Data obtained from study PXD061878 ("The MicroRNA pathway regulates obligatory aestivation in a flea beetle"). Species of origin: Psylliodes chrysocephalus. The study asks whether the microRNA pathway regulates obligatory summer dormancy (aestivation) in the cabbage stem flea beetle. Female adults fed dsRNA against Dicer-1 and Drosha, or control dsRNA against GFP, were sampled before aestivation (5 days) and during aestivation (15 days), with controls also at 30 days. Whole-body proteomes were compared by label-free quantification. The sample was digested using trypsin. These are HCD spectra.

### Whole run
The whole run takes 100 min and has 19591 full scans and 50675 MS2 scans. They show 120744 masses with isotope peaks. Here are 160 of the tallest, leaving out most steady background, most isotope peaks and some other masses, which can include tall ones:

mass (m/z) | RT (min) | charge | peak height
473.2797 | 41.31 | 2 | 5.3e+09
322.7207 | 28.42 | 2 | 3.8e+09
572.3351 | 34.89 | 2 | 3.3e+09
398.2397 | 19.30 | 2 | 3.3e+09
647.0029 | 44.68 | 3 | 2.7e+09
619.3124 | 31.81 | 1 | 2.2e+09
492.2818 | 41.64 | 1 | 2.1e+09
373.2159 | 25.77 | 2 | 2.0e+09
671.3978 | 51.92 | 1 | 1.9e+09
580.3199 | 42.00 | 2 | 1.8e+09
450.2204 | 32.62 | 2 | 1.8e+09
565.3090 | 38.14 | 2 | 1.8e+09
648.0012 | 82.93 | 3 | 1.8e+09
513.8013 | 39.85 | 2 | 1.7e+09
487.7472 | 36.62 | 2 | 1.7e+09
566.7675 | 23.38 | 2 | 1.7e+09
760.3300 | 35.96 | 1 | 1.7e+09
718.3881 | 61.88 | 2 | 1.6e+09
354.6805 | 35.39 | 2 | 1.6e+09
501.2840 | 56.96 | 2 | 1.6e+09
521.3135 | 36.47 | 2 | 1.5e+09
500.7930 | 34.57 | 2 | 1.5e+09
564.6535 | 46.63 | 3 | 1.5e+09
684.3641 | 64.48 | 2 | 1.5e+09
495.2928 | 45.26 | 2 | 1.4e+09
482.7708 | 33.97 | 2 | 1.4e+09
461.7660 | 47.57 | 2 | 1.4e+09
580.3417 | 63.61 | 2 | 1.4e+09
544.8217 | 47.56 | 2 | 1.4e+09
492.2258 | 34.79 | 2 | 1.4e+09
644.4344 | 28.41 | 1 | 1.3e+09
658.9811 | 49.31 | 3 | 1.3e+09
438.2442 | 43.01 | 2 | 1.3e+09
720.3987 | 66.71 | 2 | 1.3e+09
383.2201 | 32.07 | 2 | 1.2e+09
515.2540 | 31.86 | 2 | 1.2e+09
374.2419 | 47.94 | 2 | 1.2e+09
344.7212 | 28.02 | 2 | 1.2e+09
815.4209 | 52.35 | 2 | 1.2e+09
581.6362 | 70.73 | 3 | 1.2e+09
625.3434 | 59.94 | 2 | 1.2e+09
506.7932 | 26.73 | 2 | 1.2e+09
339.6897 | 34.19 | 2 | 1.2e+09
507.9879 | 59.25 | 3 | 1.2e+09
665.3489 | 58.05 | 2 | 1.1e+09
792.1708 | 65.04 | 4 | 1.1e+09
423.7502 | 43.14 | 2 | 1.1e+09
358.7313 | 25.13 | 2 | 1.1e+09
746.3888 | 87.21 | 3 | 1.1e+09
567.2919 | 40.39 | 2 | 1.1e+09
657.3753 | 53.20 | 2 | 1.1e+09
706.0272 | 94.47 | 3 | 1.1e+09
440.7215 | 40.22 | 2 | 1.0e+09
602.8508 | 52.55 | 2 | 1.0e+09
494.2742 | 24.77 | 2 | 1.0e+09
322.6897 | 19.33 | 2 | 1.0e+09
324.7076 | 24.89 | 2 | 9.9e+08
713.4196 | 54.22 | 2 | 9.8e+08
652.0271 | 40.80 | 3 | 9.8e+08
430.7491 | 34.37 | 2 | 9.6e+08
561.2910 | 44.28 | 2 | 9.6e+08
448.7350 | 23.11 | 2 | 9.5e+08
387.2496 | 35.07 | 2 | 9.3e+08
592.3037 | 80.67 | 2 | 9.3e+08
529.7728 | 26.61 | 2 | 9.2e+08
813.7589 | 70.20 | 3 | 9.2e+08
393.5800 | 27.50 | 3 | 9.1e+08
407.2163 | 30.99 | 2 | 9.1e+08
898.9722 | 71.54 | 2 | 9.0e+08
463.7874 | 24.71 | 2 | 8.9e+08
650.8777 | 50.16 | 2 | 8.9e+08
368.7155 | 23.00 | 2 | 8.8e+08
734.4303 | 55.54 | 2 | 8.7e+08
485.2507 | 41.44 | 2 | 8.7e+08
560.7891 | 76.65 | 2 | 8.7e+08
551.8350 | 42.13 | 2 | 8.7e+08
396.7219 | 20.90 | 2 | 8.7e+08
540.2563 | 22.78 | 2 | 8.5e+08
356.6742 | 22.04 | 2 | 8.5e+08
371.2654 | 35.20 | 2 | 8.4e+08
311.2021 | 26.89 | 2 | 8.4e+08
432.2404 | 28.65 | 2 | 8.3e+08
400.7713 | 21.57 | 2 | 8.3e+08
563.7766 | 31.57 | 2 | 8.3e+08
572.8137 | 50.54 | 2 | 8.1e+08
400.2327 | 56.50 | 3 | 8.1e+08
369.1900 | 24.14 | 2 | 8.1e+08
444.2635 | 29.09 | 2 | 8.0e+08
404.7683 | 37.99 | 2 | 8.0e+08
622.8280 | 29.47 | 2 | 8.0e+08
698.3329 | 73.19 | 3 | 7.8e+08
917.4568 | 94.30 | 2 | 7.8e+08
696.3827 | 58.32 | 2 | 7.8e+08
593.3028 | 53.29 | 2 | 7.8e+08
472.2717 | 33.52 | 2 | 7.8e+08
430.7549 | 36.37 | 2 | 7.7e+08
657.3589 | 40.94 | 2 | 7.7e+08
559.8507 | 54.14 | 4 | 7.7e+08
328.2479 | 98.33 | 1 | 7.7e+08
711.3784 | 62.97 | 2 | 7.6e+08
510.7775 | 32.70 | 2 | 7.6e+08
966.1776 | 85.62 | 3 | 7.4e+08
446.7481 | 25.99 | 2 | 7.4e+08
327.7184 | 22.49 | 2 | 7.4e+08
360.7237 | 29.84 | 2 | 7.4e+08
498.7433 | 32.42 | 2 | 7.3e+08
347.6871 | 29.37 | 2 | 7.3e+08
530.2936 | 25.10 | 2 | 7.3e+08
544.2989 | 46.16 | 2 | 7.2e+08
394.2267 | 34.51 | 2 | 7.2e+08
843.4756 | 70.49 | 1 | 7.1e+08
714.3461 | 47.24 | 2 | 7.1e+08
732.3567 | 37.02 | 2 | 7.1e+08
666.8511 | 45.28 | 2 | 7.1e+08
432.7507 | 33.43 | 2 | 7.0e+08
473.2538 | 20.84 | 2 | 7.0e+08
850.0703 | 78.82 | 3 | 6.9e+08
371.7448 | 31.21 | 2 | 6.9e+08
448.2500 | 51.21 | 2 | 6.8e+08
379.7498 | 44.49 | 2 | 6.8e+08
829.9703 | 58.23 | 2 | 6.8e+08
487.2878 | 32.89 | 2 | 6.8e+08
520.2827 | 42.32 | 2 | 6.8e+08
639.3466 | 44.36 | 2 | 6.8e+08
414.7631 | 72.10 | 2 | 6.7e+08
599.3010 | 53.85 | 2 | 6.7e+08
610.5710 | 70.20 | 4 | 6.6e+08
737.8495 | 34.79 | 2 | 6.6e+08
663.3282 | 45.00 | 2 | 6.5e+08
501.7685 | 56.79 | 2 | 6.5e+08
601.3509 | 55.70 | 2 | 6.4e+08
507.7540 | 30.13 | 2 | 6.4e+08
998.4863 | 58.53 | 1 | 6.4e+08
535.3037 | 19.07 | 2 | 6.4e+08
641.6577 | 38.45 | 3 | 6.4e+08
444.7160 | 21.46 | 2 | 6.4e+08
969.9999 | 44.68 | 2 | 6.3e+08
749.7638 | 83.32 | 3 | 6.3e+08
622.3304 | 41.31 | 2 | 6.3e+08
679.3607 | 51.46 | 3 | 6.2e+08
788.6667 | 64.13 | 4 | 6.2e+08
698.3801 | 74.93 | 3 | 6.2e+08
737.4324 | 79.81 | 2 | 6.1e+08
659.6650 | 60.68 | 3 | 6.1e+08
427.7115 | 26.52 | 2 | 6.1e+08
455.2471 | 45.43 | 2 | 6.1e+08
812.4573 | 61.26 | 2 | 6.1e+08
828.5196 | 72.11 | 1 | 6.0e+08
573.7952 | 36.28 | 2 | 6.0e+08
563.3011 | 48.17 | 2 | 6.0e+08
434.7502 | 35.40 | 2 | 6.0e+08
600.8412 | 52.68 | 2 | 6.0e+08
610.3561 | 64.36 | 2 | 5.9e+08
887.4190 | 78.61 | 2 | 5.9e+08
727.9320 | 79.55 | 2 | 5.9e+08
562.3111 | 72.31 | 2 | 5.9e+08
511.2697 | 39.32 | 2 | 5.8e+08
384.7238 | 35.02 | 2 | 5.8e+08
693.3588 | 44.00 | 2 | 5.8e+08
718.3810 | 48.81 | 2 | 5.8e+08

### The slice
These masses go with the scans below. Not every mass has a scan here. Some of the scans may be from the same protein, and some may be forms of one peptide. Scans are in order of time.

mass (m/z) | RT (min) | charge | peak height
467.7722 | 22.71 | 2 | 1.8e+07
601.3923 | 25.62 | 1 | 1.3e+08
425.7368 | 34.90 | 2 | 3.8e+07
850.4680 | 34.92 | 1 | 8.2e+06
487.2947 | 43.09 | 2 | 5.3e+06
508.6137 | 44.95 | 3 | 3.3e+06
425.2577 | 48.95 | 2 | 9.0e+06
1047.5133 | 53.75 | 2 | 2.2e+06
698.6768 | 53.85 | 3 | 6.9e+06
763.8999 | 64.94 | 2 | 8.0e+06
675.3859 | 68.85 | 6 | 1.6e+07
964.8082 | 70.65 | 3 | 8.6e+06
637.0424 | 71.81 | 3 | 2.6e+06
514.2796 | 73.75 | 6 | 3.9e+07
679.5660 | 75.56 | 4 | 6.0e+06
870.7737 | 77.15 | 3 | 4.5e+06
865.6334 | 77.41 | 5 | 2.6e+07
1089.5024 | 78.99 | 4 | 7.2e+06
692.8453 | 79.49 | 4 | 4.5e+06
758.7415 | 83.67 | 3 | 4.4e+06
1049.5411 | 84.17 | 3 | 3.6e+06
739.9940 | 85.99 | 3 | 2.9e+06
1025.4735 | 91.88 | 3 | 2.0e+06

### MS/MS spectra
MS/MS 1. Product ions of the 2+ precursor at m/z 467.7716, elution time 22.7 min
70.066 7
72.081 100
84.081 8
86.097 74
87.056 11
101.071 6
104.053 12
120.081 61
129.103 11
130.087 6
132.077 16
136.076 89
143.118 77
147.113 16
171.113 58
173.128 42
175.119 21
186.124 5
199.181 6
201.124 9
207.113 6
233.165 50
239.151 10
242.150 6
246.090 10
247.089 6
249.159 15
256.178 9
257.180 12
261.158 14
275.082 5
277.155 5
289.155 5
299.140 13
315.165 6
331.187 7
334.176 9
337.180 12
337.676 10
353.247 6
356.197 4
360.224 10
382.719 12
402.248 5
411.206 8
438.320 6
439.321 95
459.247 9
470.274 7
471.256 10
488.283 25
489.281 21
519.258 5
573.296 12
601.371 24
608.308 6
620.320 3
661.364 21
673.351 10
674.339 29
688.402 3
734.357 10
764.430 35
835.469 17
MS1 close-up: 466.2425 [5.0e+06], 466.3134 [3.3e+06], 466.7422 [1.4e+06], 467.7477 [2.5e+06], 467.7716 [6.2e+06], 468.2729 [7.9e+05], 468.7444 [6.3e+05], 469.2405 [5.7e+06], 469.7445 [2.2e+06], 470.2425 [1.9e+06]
Fragment assignments:
m/z 147.113: y1
m/z 360.224: y3
m/z 488.283: y4
m/z 601.371: y5
m/z 764.430: y6
m/z 382.719: y6^2
m/z 835.469: y7
m/z 171.113: b2
m/z 334.176: b3
m/z 129.103: y1-H2O
m/z 130.087: y1-NH3
m/z 470.274: y4-H2O
m/z 471.256: y4-NH3
m/z 143.118: a2
m/z 242.150: internal LQ
m/z 249.159: internal YL-CO
m/z 277.155: internal YL
m/z 519.258: internal YLQN
m/z 72.081: immonium V
m/z 84.081: immonium K-NH3
m/z 86.097: immonium L/I
m/z 87.056: immonium N
m/z 101.071: immonium Q
m/z 136.076: immonium Y
Peptide call: VAYLQNVK, 0.99
Protein: NIPSNAP domain-containing protein (PSYICH_LOCUS609, A0A9P0G696)

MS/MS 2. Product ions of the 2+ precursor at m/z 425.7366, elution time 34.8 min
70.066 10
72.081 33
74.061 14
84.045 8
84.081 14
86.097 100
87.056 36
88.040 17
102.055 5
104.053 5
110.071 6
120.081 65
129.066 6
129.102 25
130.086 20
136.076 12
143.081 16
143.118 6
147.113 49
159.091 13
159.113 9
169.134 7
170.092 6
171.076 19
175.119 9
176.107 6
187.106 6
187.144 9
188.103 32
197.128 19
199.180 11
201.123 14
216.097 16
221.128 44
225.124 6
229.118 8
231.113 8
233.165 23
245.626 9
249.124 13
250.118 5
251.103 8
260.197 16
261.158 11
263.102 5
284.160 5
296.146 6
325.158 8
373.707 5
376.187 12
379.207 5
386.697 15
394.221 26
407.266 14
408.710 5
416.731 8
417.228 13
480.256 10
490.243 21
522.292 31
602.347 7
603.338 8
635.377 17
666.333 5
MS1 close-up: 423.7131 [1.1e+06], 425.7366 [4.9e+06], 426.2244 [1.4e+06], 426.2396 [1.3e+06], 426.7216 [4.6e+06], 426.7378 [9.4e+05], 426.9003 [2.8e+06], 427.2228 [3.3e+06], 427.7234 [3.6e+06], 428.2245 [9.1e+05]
Fragment assignments:
m/z 147.113: y1
m/z 260.197: y2
m/z 407.266: y3
m/z 522.292: y4
m/z 635.377: y5
m/z 216.097: b2
m/z 129.102: y1-H2O
m/z 130.086: y1-NH3
m/z 87.056: a1
m/z 188.103: a2
m/z 416.731: prec-H2O^2
m/z 417.228: prec-NH3^2
m/z 201.123: internal LD-CO
m/z 229.118: internal LD
m/z 233.165: internal FI-CO
m/z 261.158: internal FI
m/z 263.102: internal DF
m/z 376.187: internal LDF
m/z 74.061: immonium T
m/z 84.081: immonium K-NH3
m/z 86.097: immonium L/I
m/z 88.040: immonium D
m/z 120.081: immonium F
Peptide call: NTLDFIK, 0.99
Protein: NIPSNAP domain-containing protein (PSYICH_LOCUS609, A0A9P0G696)

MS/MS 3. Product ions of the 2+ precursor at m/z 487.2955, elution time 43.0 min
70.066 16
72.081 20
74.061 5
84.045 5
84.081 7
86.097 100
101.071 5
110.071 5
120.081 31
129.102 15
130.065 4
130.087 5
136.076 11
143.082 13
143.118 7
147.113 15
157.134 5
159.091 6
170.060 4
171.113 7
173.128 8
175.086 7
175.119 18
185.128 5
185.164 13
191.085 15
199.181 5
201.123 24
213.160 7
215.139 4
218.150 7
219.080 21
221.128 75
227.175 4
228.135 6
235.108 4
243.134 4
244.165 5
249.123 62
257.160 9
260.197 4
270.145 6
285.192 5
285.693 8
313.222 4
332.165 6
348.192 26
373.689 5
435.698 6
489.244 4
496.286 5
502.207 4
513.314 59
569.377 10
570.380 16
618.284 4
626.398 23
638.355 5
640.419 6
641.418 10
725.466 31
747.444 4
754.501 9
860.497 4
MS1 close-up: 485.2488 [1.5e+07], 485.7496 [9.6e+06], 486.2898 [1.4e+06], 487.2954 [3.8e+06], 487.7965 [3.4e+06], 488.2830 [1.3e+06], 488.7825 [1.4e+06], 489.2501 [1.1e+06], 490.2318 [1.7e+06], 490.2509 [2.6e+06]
Fragment assignments:
m/z 175.119: y1
m/z 513.314: y4
m/z 257.160: y4^2
m/z 626.398: y5
m/z 725.466: y6
m/z 249.123: b2
m/z 348.192: b3
m/z 496.286: y4-NH3
m/z 74.061: a1
m/z 221.128: a2
m/z 185.164: internal VI-CO
m/z 213.160: internal VI
m/z 70.066: immonium P
m/z 72.081: immonium V
m/z 84.045: immonium Q-NH3
m/z 86.097: immonium L/I
m/z 101.071: immonium Q
m/z 120.081: immonium F
Peptide call: TFVIPIQR, 0.95
Protein: C2 domain-containing protein (PSYICH_LOCUS9511, A0A9P0CTH3)

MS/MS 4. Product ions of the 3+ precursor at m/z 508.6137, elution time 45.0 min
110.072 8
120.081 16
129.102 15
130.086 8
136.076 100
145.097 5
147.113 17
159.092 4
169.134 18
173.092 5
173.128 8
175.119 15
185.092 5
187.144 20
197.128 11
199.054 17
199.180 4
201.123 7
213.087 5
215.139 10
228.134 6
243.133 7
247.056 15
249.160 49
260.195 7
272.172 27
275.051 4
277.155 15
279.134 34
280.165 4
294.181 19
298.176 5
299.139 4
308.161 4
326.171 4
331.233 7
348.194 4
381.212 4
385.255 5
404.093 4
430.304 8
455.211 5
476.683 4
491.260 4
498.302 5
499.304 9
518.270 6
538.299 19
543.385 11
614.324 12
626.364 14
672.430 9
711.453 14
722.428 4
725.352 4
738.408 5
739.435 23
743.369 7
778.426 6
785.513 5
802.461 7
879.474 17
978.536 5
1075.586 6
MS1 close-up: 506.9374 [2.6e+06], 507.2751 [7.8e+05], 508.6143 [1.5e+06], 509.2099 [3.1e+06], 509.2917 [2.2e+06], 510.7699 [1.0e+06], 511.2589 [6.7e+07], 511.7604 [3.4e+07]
Fragment assignments:
m/z 147.113: y1
m/z 381.212: y3
m/z 518.270: y4
m/z 778.426: y6
m/z 879.474: y7
m/z 978.536: y8
m/z 1075.586: y9
m/z 538.299: y9^2
m/z 277.155: b2
m/z 348.194: b3
m/z 129.102: y1-H2O
m/z 130.086: y1-NH3
m/z 614.324: y5-NH3
m/z 249.160: a2
m/z 280.165: internal TPV-H2O
m/z 298.176: internal TPV
m/z 110.072: immonium H
m/z 120.081: immonium F
m/z 136.076: immonium Y
Peptide call: YLATPVTFIHAYK, 0.99
Protein: Terpene synthase (tps4, A0A140AZ74)

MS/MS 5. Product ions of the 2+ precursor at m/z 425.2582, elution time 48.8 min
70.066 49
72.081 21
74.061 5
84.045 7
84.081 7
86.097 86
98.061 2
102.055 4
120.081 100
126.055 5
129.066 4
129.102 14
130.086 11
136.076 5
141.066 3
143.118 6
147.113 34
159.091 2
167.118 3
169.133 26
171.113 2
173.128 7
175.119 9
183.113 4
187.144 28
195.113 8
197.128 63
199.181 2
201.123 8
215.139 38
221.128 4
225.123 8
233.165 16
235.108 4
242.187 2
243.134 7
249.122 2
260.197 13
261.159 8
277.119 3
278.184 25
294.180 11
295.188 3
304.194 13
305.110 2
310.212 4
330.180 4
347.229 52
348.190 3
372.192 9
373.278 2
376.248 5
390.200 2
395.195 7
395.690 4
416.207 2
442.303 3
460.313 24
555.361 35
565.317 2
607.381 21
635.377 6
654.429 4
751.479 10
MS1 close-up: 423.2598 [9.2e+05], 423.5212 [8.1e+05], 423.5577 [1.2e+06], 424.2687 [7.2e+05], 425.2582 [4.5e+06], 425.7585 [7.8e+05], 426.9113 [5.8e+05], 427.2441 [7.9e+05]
Fragment assignments:
m/z 147.113: y1
m/z 260.197: y2
m/z 347.229: y3
m/z 460.313: y4
m/z 607.381: y5
m/z 304.194: y5^2
m/z 243.134: b2
m/z 390.200: b3
m/z 129.102: y1-H2O
m/z 130.086: y1-NH3
m/z 242.187: y2-H2O
m/z 442.303: y4-H2O
m/z 295.188: y5-H2O^2
m/z 225.123: b2-H2O
m/z 372.192: b3-H2O
m/z 102.055: a1
m/z 215.139: a2
m/z 173.128: internal LS-CO
m/z 183.113: internal LS-H2O
m/z 201.123: internal LS
m/z 233.165: internal LF-CO
m/z 261.159: internal LF
m/z 330.180: internal FLS-H2O
m/z 348.190: internal FLS
m/z 84.045: immonium E-H2O
m/z 84.081: immonium K-NH3
m/z 86.097: immonium L/I
m/z 120.081: immonium F
Peptide call: ELFLSLK, 0.80
Protein: Uncharacterized protein (PSYICH_LOCUS11645, A0A9P0GF06), if the peptide is right

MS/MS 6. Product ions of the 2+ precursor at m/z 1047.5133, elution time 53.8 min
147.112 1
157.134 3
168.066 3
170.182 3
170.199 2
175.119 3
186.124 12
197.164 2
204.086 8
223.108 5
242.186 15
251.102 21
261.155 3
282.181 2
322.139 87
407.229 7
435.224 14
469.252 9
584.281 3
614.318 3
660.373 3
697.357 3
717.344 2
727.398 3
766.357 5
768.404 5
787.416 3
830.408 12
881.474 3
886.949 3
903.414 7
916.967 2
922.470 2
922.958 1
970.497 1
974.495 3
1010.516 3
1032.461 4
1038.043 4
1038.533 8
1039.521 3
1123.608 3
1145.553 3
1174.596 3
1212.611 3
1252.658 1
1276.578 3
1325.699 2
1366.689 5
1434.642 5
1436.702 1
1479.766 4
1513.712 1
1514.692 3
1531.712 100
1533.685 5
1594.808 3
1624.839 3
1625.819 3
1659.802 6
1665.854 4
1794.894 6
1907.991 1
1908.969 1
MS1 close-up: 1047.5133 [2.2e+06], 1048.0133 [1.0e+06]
Fragment assignments:
m/z 175.119: y1
m/z 717.344: y6
m/z 903.414: y7
m/z 1032.461: y8
m/z 1145.553: y9
m/z 1276.578: y10
m/z 1434.642: y12
m/z 1531.712: y13
m/z 766.357: y13^2
m/z 1659.802: y14
m/z 830.408: y14^2
m/z 886.949: y15^2
m/z 922.470: y16^2
m/z 251.102: b2
m/z 322.139: b3
m/z 435.224: b4
m/z 660.373: b6
m/z 1513.712: y13-H2O
m/z 1514.692: y13-NH3
m/z 1174.596: b11-NH3
m/z 223.108: a2
m/z 407.229: a4
m/z 242.186: internal LK
Peptide call: SYALKPGTMIEWGNNWAR, 0.99
Protein: NIPSNAP domain-containing protein (PSYICH_LOCUS609, A0A9P0G696)

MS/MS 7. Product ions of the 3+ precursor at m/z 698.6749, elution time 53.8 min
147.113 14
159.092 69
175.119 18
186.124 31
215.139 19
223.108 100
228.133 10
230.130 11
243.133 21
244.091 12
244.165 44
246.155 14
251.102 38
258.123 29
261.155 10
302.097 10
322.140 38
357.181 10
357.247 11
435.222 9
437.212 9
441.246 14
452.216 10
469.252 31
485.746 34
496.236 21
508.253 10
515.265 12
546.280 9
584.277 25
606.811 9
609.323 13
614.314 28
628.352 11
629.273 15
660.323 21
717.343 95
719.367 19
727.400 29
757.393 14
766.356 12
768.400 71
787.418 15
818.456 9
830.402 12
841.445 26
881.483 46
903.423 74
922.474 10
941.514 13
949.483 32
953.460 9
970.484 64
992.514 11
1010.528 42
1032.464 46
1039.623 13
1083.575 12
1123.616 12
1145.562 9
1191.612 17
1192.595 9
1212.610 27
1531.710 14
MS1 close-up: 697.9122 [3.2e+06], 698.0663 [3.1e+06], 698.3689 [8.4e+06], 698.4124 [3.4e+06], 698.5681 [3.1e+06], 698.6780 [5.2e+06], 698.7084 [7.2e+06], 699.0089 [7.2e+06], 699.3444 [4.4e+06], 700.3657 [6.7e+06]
The same neutral mass as scan 6, at another charge and at about the same time. The peaks in common include that scan's y6, y7, y8, y9, y13, y13^2, y14^2 and y16^2.
Fragment assignments:
m/z 175.119: y1
m/z 246.155: y2
m/z 546.280: y4
m/z 660.323: y5
m/z 717.343: y6
m/z 903.423: y7
m/z 452.216: y7^2
m/z 1032.464: y8
m/z 1145.562: y9
m/z 1531.710: y13
m/z 766.356: y13^2
m/z 830.402: y14^2
m/z 922.474: y16^2
m/z 251.102: b2
m/z 322.140: b3
m/z 435.222: b4
m/z 949.483: b9
m/z 1191.612: b11
m/z 223.108: a2
m/z 215.139: internal IE-CO
m/z 230.130: internal WA-CO
m/z 243.133: internal IE
m/z 258.123: internal WA
m/z 159.092: immonium W
Peptide call: SYALKPGTMIEWGNNWAR, 0.90
Protein: NIPSNAP domain-containing protein (PSYICH_LOCUS609, A0A9P0G696)

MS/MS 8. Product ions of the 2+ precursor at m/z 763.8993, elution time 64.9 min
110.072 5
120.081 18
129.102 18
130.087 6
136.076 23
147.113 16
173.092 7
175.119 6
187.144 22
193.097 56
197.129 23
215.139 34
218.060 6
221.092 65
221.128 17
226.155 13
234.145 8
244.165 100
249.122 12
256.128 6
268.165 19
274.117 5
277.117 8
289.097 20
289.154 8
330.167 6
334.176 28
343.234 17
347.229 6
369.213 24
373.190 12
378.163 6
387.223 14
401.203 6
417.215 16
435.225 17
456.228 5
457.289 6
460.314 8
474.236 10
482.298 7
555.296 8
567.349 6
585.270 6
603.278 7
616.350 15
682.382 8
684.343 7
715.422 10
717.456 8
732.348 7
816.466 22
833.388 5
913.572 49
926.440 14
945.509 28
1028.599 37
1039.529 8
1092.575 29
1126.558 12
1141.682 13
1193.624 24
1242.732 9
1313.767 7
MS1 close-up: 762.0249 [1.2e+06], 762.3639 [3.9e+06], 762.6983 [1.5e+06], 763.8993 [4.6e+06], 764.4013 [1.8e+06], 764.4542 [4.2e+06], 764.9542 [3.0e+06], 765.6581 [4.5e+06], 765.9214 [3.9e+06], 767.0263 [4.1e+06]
Fragment assignments:
m/z 147.113: y1
m/z 244.165: y2
m/z 343.234: y3
m/z 616.350: y5
m/z 715.422: y6
m/z 816.466: y7
m/z 945.509: y8
m/z 1092.575: y9
m/z 1193.624: y10
m/z 221.092: b2
m/z 334.176: b3
m/z 435.225: b4
m/z 129.102: y1-H2O
m/z 130.087: y1-NH3
m/z 226.155: y2-H2O
m/z 417.215: b4-H2O
m/z 193.097: a2
m/z 197.129: internal VP
m/z 221.128: internal TF-CO
m/z 249.122: internal TF
m/z 277.117: internal FE
m/z 330.167: internal ETV
m/z 373.190: internal VC[Carbamidomethyl]L
m/z 474.236: internal TVC[Carbamidomethyl]L
m/z 120.081: immonium F
m/z 136.076: immonium Y
Peptide call: GYLTFETVC[Carbamidomethyl]LVPK, 0.99
Protein: Uncharacterized protein (PSYICH_LOCUS5437, A0A9P0GCH6)
Further peaks fit a co-eluting peptide: LTATIDPVSGIIISK (2+), giving b2 215.139, y2 234.145, y3 347.229, b4 387.223, y4 460.314, y7 717.456, y9 913.572, y10 1028.599, y11 1141.682, y12 1242.732, y13 1313.767

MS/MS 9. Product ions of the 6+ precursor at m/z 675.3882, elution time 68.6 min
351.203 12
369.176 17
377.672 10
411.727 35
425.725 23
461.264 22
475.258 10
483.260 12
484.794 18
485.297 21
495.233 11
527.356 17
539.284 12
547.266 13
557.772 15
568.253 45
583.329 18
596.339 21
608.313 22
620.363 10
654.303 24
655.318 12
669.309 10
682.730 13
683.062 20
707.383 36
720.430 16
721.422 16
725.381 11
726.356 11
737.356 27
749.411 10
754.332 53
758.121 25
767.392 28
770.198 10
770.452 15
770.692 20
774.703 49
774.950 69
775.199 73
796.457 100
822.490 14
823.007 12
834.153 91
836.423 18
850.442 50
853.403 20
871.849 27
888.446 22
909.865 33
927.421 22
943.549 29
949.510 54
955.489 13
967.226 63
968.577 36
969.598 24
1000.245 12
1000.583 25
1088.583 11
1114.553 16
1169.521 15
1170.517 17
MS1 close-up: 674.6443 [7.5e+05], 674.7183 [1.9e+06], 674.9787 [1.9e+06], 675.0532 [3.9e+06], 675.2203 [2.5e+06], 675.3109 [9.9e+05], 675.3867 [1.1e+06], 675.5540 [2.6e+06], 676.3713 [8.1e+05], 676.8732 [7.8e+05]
Fragment assignments:
m/z 527.356: y5
m/z 682.730: y18^3
m/z 720.430: y19^3
m/z 758.121: y20^3
m/z 796.457: y21^3
m/z 834.153: y22^3
m/z 871.849: y23^3
m/z 909.865: y24^3
m/z 943.549: y25^3
m/z 967.226: y26^3
m/z 1000.245: y27^3
m/z 737.356: b7
m/z 369.176: b7^2
m/z 850.442: b8
m/z 425.725: b8^2
m/z 949.510: b9
m/z 475.258: b9^2
m/z 707.383: b14-H2O^2
m/z 483.260: internal PVATN
m/z 596.339: internal PVATNL
m/z 683.062: y18^3 13C
m/z 1000.583: y27^3 13C
Peptide call: LEATGHQLVPVATNLIDLLWTDRPARPTNPVKPLAVK picked at isotope +3, 0.85
Protein: Uncharacterized protein (PSYICH_LOCUS5437, A0A9P0GCH6)

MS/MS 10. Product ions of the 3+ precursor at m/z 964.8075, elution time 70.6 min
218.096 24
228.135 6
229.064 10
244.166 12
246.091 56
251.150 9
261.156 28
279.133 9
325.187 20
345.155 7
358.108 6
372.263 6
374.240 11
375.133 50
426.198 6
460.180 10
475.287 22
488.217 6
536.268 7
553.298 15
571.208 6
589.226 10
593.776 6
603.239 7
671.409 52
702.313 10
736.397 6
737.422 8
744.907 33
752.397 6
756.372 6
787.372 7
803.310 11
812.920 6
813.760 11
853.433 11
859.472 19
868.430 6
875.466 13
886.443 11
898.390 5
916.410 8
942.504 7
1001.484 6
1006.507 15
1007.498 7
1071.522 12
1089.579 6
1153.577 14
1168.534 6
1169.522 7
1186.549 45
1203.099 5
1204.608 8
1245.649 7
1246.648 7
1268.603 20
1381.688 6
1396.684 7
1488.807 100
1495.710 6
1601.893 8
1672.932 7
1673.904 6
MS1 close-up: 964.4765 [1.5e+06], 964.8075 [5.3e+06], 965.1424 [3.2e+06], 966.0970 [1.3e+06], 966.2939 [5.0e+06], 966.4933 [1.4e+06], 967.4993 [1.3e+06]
Fragment assignments:
m/z 244.166: y2
m/z 372.263: y3
m/z 737.422: y6
m/z 1488.807: y13
m/z 744.907: y13^2
m/z 1601.893: y14
m/z 1672.932: y15
m/z 246.091: b2
m/z 375.133: b3
m/z 488.217: b4
m/z 603.239: b5
m/z 702.313: b6
m/z 736.397: y13-NH3^2
m/z 229.064: b2-NH3
m/z 358.108: b3-NH3
m/z 218.096: a2
m/z 345.155: internal SWA
m/z 426.198: internal PAQE
m/z 460.180: internal DSWA
Peptide call: NMEIDVEDSWAIPAQELNVTTYKPK picked at isotope +1, 0.90
Protein: Small ribosomal subunit protein uS10 domain-containing protein (PSYICH_LOCUS412, A0A9P0G5E6)

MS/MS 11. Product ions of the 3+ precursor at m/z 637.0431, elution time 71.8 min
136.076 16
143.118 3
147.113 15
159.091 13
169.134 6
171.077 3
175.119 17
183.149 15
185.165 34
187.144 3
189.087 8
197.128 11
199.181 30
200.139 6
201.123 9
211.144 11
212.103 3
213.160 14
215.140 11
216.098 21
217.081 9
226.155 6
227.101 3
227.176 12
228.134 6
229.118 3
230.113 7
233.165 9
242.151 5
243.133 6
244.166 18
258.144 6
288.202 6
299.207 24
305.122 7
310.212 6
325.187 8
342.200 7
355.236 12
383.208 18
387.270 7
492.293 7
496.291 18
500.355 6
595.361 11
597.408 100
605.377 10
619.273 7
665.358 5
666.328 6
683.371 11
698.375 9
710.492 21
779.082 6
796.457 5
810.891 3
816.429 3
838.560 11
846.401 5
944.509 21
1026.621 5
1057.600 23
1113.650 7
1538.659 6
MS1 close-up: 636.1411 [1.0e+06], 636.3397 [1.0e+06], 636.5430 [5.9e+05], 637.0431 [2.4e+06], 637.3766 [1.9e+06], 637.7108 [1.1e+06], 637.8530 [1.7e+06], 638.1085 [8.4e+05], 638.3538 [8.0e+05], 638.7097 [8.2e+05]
Fragment assignments:
m/z 175.119: y1
m/z 288.202: y2
m/z 387.270: y3
m/z 500.355: y4
m/z 597.408: y5
m/z 299.207: y5^2
m/z 710.492: y6
m/z 838.560: y7
m/z 1026.621: y9
m/z 1113.650: y10
m/z 227.176: b2
m/z 355.236: b3
m/z 683.371: b6
m/z 796.457: b7
m/z 665.358: b6-H2O
m/z 199.181: a2
m/z 310.212: internal PIV
Peptide call: IIQVNDLSSTQLPIVIR, 0.99
Protein: Small ribosomal subunit protein uS10 domain-containing protein (PSYICH_LOCUS412, A0A9P0G5E6)

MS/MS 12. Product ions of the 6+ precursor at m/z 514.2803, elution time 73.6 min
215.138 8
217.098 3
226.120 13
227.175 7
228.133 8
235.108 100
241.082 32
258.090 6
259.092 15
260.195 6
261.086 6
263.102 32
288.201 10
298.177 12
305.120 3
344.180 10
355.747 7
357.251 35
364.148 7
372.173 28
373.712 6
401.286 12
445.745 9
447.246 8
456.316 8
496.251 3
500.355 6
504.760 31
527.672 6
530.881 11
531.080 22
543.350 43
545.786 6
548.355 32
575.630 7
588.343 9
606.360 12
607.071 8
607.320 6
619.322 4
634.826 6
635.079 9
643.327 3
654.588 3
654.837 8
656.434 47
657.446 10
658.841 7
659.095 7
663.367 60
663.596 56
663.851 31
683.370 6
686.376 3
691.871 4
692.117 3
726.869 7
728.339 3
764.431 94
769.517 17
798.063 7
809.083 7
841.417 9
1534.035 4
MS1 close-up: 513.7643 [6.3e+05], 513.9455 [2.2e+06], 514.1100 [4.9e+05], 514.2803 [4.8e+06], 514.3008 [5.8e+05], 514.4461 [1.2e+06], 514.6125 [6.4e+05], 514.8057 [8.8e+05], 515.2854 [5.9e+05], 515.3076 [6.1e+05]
Fragment assignments: none
Peptide call: no confident match

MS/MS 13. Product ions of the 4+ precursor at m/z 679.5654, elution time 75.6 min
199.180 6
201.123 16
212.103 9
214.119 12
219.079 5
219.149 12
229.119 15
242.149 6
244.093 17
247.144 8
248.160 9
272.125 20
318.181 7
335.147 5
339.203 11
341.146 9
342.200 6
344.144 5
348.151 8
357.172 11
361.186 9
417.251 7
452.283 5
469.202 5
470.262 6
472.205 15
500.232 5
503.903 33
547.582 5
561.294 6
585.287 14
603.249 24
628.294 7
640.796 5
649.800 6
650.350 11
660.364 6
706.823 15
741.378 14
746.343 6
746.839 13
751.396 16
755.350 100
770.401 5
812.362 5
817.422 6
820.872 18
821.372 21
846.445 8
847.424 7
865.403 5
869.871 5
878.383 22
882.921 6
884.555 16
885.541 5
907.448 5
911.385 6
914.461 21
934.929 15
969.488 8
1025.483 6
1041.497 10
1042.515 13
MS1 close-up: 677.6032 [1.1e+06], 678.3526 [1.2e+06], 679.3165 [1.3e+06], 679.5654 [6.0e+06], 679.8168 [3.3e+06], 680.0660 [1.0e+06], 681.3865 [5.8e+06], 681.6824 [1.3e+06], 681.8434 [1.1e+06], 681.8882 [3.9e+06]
Fragment assignments: none
Peptide call: no peptide assigned

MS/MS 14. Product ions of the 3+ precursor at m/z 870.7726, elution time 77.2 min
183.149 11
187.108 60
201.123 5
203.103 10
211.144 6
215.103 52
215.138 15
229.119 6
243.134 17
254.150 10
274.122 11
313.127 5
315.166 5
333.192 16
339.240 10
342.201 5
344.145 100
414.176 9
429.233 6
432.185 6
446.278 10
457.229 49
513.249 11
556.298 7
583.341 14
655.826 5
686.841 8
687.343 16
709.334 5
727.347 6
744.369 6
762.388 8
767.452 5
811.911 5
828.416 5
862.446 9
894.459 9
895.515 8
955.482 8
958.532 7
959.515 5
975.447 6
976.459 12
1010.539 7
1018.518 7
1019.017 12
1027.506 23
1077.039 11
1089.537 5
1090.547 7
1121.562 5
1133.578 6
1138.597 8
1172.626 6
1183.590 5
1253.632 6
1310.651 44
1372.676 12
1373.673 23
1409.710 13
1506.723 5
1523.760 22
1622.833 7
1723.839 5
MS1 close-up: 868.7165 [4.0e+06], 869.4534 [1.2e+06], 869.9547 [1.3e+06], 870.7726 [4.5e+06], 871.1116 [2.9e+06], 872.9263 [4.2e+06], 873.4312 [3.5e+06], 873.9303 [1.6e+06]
Fragment assignments:
m/z 333.192: y2
m/z 446.278: y3
m/z 583.341: y4
m/z 767.452: y6
m/z 895.515: y7
m/z 1010.539: y8
m/z 1138.597: y9
m/z 1253.632: y10
m/z 1310.651: y11
m/z 655.826: y11^2
m/z 1409.710: y12
m/z 1523.760: y13
m/z 762.388: y13^2
m/z 1622.833: y14
m/z 811.911: y14^2
m/z 862.446: y15^2
m/z 955.482: y16^2
m/z 1027.506: y18^2
m/z 1077.039: y19^2
m/z 1133.578: y20^2
m/z 215.103: b2
m/z 344.145: b3
m/z 457.229: b4
m/z 556.298: b5
m/z 1121.562: y9-NH3
m/z 1506.723: y13-NH3
m/z 1018.518: y18-H2O^2
m/z 187.108: a2
m/z 429.233: a4
m/z 201.123: internal TV
m/z 215.138: internal EL-CO
m/z 229.119: internal VE
m/z 243.134: internal EL
m/z 315.166: internal TVN
m/z 342.201: internal VEL
m/z 432.185: internal GSWT
m/z 1019.017: y18-H2O^2 13C
Peptide call: DVELVGSWTVNVGDQDQALHLWK picked at isotope +1, 0.99
Protein: NIPSNAP domain-containing protein (PSYICH_LOCUS609, A0A9P0G696)

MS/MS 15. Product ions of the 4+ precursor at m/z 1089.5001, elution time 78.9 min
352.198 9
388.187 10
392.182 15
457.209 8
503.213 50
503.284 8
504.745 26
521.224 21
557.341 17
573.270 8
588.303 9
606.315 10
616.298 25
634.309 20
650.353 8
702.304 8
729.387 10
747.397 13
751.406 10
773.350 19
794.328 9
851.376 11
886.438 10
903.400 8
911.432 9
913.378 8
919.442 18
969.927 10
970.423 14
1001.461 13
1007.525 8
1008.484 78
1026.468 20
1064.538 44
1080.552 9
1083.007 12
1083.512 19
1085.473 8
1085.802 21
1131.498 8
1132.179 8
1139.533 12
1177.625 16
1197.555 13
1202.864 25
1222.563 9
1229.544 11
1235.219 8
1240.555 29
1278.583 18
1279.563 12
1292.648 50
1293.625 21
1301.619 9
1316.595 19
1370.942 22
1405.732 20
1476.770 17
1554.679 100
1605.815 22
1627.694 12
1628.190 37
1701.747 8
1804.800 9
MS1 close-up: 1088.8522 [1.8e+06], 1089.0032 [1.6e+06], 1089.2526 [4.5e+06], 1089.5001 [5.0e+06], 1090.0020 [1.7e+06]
Fragment assignments:
m/z 503.284: y5
m/z 650.353: y6
m/z 751.406: y7
m/z 911.432: y8
m/z 1008.484: y9
m/z 504.745: y9^2
m/z 1139.533: y10
m/z 1554.679: y14
m/z 1804.800: y16
m/z 1229.544: y21^2
m/z 1628.190: y28^2
m/z 1085.802: y28^3
m/z 1131.498: y29^3
m/z 1202.864: y31^3
m/z 1240.555: y32^3
m/z 1316.595: y34^3
m/z 1370.942: y35^3
m/z 521.224: b4
m/z 634.309: b5
m/z 747.397: b6
m/z 1235.219: b31^3
m/z 388.187: b3-H2O
m/z 503.213: b4-H2O
m/z 616.298: b5-H2O
m/z 729.387: b6-H2O
m/z 1177.625: b10-H2O
m/z 606.315: a5
m/z 352.198: internal ITH
m/z 392.182: internal LYD
Peptide call: ELYDLIITHPPETNMQDFFEN[Deamidated]HIPASC[Carbamidomethyl]MPC[Carbamidomethyl]TFGGELK picked at isotope +2, 0.50; else ELYDLIITHPPETN[Deamidated]MQDFFENHIPASC[Carbamidomethyl]MPC[Carbamidomethyl]TFGGELK picked at isotope +2, 0.20; else ELYDLIITHPPETNMQDFFENHIPASC[Carbamidomethyl]MPC[Carbamidomethyl]TFGGELK picked at isotope +3, 0.10; else ELYDLIITHPPETNMQ[Deamidated]DFFENHIPASC[Carbamidomethyl]MPC[Carbamidomethyl]TFGGELK picked at isotope +2, 0.05
Protein: CRAL-TRIO domain-containing protein (PSYICH_LOCUS12635, A0A9P0D7E9)

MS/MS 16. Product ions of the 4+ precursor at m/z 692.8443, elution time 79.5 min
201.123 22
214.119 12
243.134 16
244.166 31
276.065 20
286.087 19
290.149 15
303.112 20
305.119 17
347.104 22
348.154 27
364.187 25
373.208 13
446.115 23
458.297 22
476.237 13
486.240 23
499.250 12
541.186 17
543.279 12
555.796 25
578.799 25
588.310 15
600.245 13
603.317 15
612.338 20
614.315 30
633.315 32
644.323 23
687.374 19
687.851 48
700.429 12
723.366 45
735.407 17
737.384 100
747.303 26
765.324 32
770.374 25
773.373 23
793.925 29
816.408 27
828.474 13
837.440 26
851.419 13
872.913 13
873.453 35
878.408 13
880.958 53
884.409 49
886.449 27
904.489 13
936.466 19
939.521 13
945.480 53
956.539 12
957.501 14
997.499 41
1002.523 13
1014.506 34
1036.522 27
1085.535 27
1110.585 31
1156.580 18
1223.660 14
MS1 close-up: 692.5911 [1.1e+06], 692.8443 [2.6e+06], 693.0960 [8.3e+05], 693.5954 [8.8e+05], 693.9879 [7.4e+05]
Fragment assignments:
m/z 486.240: y4
m/z 633.315: y5
m/z 770.374: y6
m/z 884.409: y7
m/z 997.499: y8
m/z 499.250: y8^2
m/z 1110.585: y9
m/z 555.796: y9^2
m/z 1223.660: y10
m/z 612.338: y10^2
m/z 737.384: y12^2
m/z 793.925: y13^2
m/z 837.440: y14^2
m/z 880.958: y15^2
m/z 945.480: y16^2
m/z 765.324: b7
m/z 878.408: b8
m/z 936.466: y16-H2O^2
m/z 600.245: b6-H2O
m/z 747.303: b7-H2O
m/z 201.123: internal SI
m/z 243.134: internal IE
m/z 276.065: internal C[Carbamidomethyl]D
m/z 347.104: internal C[Carbamidomethyl]DA
m/z 364.187: internal ISY
Peptide call: AIC[Carbamidomethyl]DASFIESSISYLLLNHFSSHR picked at isotope +1, 0.99
Protein: Terpene synthase (tps4, A0A140AZ74)

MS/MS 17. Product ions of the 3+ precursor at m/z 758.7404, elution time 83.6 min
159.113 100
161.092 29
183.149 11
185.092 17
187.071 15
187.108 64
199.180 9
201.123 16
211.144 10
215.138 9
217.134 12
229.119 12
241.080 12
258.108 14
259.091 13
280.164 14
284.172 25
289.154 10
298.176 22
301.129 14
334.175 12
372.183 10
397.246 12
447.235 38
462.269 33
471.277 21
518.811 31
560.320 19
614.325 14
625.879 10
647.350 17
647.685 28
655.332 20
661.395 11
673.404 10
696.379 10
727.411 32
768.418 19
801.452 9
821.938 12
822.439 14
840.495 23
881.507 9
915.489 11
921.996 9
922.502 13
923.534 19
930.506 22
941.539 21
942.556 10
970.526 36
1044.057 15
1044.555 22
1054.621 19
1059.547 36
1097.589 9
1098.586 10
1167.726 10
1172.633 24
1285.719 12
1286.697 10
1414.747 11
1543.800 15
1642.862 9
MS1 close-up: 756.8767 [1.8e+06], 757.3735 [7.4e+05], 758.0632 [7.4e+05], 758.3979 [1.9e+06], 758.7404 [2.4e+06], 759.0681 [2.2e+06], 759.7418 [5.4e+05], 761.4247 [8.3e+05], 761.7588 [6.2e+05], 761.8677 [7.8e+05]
Fragment assignments:
m/z 284.172: y2
m/z 447.235: y3
m/z 560.320: y4
m/z 673.404: y5
m/z 930.506: y7
m/z 1059.547: y8
m/z 1172.633: y9
m/z 1285.719: y10
m/z 1414.747: y11
m/z 1543.800: y12
m/z 1642.862: y13
m/z 821.938: y13^2
m/z 921.996: y15^2
m/z 970.526: y16^2
m/z 647.350: y16^3
m/z 1044.057: y17^2
m/z 187.108: b2
m/z 334.175: b3
m/z 159.113: a2
m/z 185.092: internal PS
m/z 201.123: internal SI
m/z 229.119: internal VE
m/z 241.080: internal EE-H2O
m/z 258.108: internal EQ
m/z 259.091: internal EE
m/z 280.164: internal PSI-H2O
m/z 298.176: internal PSI
m/z 301.129: internal YH
m/z 397.246: internal PSIV
m/z 655.332: internal PSIVEE
m/z 647.685: y16^3 13C
m/z 822.439: y13^2 13C
m/z 922.502: y15^2 13C
m/z 1044.555: y17^2 13C
Peptide call: SVFPSIVEELIEEQLIYHK picked at isotope +1, 0.99
Protein: Terpene synthase (tps4, A0A140AZ74)

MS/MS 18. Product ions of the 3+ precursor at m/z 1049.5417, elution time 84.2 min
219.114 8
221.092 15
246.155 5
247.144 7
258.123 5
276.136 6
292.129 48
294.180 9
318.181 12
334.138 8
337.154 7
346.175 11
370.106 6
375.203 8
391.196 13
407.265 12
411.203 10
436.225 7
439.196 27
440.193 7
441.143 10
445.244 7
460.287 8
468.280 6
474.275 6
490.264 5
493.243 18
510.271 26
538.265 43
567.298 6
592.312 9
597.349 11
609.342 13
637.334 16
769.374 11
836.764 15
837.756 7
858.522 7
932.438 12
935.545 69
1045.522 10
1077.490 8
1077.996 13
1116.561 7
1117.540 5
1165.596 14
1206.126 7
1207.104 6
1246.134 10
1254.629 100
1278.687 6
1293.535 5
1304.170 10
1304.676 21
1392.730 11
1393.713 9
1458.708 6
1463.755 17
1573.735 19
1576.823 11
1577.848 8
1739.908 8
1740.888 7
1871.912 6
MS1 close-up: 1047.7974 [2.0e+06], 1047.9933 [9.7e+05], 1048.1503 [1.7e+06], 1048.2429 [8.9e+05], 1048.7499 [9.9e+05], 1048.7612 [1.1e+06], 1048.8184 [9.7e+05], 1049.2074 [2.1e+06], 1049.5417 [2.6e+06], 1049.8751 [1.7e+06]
Fragment assignments:
m/z 246.155: y2
m/z 460.287: y4
m/z 597.349: y5
m/z 935.545: y8
m/z 468.280: y8^2
m/z 1165.596: y10
m/z 1278.687: y11
m/z 1392.730: y12
m/z 1463.755: y13
m/z 1576.823: y14
m/z 1739.908: y15
m/z 1206.126: y21^2
m/z 1254.629: y22^2
m/z 1304.170: y23^2
m/z 221.092: b2
m/z 292.129: b3
m/z 439.196: b4
m/z 538.265: b5
m/z 637.334: b6
m/z 1393.713: b25^2
m/z 1246.134: y22-NH3^2
m/z 411.203: a4
m/z 510.271: a5
m/z 609.342: a6
m/z 219.114: internal AF
m/z 247.144: internal FV
m/z 294.180: internal VPP
m/z 318.181: internal AFV
m/z 407.265: internal PPVL
m/z 567.298: internal PPVLC[Carbamidomethyl]
m/z 1304.676: y23^2 13C
Peptide call: GYAFVVPPVLC[Carbamidomethyl]AMYLANIDDPQLHTIAR picked at isotope +2, 0.99
Protein: Terpene synthase (tps4, A0A140AZ74)

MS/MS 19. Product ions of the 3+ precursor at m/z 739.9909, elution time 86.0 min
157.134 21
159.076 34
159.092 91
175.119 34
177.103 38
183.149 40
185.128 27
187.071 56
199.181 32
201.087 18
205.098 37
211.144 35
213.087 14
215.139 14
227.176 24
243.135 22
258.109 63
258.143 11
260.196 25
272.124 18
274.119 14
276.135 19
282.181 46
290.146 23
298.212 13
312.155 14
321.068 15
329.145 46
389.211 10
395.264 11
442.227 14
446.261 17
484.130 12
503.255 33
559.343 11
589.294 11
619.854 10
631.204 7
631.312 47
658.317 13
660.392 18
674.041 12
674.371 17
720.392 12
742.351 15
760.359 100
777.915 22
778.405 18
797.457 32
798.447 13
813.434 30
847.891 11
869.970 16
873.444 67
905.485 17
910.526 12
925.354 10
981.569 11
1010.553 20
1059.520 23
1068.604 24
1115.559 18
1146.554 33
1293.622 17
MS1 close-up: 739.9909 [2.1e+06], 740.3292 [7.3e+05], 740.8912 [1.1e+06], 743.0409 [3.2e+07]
Fragment assignments:
m/z 175.119: y1
m/z 290.146: y2
m/z 389.211: y3
m/z 503.255: y4
m/z 631.312: y5
m/z 760.359: y6
m/z 873.444: y7
m/z 1059.520: y8
m/z 1146.554: y9
m/z 1293.622: y10
m/z 187.071: b2
m/z 258.109: b3
m/z 329.145: b4
m/z 442.227: b5
m/z 925.354: b8
m/z 742.351: y6-H2O
m/z 159.076: a2
m/z 157.134: internal AL-CO
m/z 185.128: internal AL
m/z 215.139: internal LE-CO
m/z 243.135: internal LE
m/z 274.119: internal SW
m/z 321.068: internal C[Carbamidomethyl]C[Carbamidomethyl]
m/z 484.130: internal C[Carbamidomethyl]C[Carbamidomethyl]Y
m/z 631.204: internal C[Carbamidomethyl]C[Carbamidomethyl]YF
m/z 159.092: immonium W
Peptide call: DAAALC[Carbamidomethyl]C[Carbamidomethyl]YFSWLEQNVDR, 0.90
Protein: Uncharacterized protein (PSYICH_LOCUS5437, A0A9P0GCH6)

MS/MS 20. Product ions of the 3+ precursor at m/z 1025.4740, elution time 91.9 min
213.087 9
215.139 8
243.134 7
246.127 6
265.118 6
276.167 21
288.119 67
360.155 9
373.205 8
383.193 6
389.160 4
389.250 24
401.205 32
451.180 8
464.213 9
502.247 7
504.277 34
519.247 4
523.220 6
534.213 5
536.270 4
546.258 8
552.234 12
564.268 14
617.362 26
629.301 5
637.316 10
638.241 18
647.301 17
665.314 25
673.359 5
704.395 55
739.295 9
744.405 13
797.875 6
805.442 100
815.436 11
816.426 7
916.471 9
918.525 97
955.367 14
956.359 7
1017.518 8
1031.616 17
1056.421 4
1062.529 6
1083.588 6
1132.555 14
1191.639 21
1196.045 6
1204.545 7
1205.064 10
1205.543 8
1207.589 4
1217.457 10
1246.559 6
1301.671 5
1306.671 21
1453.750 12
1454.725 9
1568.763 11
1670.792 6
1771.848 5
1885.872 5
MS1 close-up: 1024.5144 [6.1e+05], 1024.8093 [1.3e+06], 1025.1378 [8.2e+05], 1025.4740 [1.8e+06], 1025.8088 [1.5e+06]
Fragment assignments:
m/z 276.167: y2
m/z 389.250: y3
m/z 504.277: y4
m/z 617.362: y5
m/z 704.395: y6
m/z 805.442: y7
m/z 918.525: y8
m/z 1031.616: y9
m/z 1191.639: y10
m/z 1306.671: y11
m/z 1568.763: y13
m/z 1885.872: y16
m/z 1204.545: y20^2
m/z 288.119: b3
m/z 401.205: b4
m/z 564.268: b5
m/z 665.314: b6
m/z 1196.045: y20-NH3^2
m/z 1246.559: y21-NH3^2
m/z 383.193: b4-H2O
m/z 546.258: b5-H2O
m/z 647.301: b6-H2O
m/z 536.270: a5
m/z 637.316: a6
m/z 213.087: internal PD
m/z 215.139: internal LT
m/z 243.134: internal EI
m/z 265.118: internal YT
m/z 360.155: internal PDF
m/z 523.220: internal PDFY
m/z 739.295: internal PDFYDT
Peptide call: SAEIYTPDFYDTTDFDC[Carbamidomethyl]ILTSLDLTR picked at isotope +2, 0.99
Protein: Uncharacterized protein (PSYICH_LOCUS14467, A0A9P0GKB4)

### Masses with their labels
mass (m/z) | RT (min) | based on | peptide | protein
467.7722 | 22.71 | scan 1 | VAYLQNVK | NIPSNAP domain-containing protein (A0A9P0G696)
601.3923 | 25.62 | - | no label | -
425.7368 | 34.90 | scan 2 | NTLDFIK | NIPSNAP domain-containing protein (A0A9P0G696)
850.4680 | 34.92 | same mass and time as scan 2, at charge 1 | NTLDFIK | NIPSNAP domain-containing protein (A0A9P0G696)
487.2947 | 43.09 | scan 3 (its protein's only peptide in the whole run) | TFVIPIQR | C2 domain-containing protein (A0A9P0CTH3) (rests on one peptide)
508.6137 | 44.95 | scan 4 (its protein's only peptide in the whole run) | YLATPVTFIHAYK | tps4 (rests on one peptide)
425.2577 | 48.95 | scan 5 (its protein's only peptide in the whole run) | ELFLSLK (uncertain) | Uncharacterized protein (A0A9P0GF06), if the peptide is right (rests on one peptide)
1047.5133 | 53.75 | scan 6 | SYALKPGTMIEWGNNWAR | NIPSNAP domain-containing protein (A0A9P0G696)
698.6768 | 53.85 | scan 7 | SYALKPGTMIEWGNNWAR | NIPSNAP domain-containing protein (A0A9P0G696)
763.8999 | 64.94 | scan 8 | GYLTFETVC[Carbamidomethyl]LVPK | Uncharacterized protein (A0A9P0GCH6)
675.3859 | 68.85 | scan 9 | LEATGHQLVPVATNLIDLLWTDRPARPTNPVKPLAVK picked at isotope +3 | Uncharacterized protein (A0A9P0GCH6)
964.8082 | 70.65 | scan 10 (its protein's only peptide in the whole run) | NMEIDVEDSWAIPAQELNVTTYKPK picked at isotope +1 | Small ribosomal subunit protein uS10 domain-containing protein (A0A9P0G5E6) (rests on one peptide)
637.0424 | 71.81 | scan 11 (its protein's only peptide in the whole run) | IIQVNDLSSTQLPIVIR | Small ribosomal subunit protein uS10 domain-containing protein (A0A9P0G5E6) (rests on one peptide)
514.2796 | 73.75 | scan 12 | no label | -
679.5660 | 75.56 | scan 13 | no label | -
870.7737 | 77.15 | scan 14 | DVELVGSWTVNVGDQDQALHLWK picked at isotope +1 | NIPSNAP domain-containing protein (A0A9P0G696)
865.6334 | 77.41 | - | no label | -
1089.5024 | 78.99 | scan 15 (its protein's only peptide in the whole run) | ELYDLIITHPPETNMQDFFEN[Deamidated]HIPASC[Carbamidomethyl]MPC[Carbamidomethyl]TFGGELK picked at isotope +2 (uncertain) | CRAL-TRIO domain-containing protein (A0A9P0D7E9) (rests on one peptide)
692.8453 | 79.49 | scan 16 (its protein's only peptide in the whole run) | AIC[Carbamidomethyl]DASFIESSISYLLLNHFSSHR picked at isotope +1 | tps4 (rests on one peptide)
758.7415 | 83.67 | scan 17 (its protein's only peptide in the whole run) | SVFPSIVEELIEEQLIYHK picked at isotope +1 | tps4 (rests on one peptide)
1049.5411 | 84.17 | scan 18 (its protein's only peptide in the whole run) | GYAFVVPPVLC[Carbamidomethyl]AMYLANIDDPQLHTIAR picked at isotope +2 | tps4 (rests on one peptide)
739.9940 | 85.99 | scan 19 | DAAALC[Carbamidomethyl]C[Carbamidomethyl]YFSWLEQNVDR | Uncharacterized protein (A0A9P0GCH6)
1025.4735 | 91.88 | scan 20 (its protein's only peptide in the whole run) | SAEIYTPDFYDTTDFDC[Carbamidomethyl]ILTSLDLTR picked at isotope +2 | Uncharacterized protein (A0A9P0GKB4) (rests on one peptide)

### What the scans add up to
- Scans 1, 2, 6, 7 and 14: 4 peptides of NIPSNAP domain-containing protein (PSYICH_LOCUS609, A0A9P0G696). These scans cover residues 68-82, 90-112 and 174-191 of its 269 residues.
- Scans 4, 16, 17 and 18: 4 peptides of Terpene synthase (tps4, A0A140AZ74). These scans cover residues 58-76, 99-111, 171-194 and 235-262 of its 386 residues.
- Scans 8, 9 and 19: 3 peptides of Uncharacterized protein (PSYICH_LOCUS5437, A0A9P0GCH6). These scans cover residues 169-205, 363-380 and 582-594 of its 648 residues.
- Scans 10 and 11: 2 peptides of Small ribosomal subunit protein uS10 domain-containing protein (PSYICH_LOCUS412, A0A9P0G5E6). These scans cover residues 74-98 and 114-130 of its 180 residues.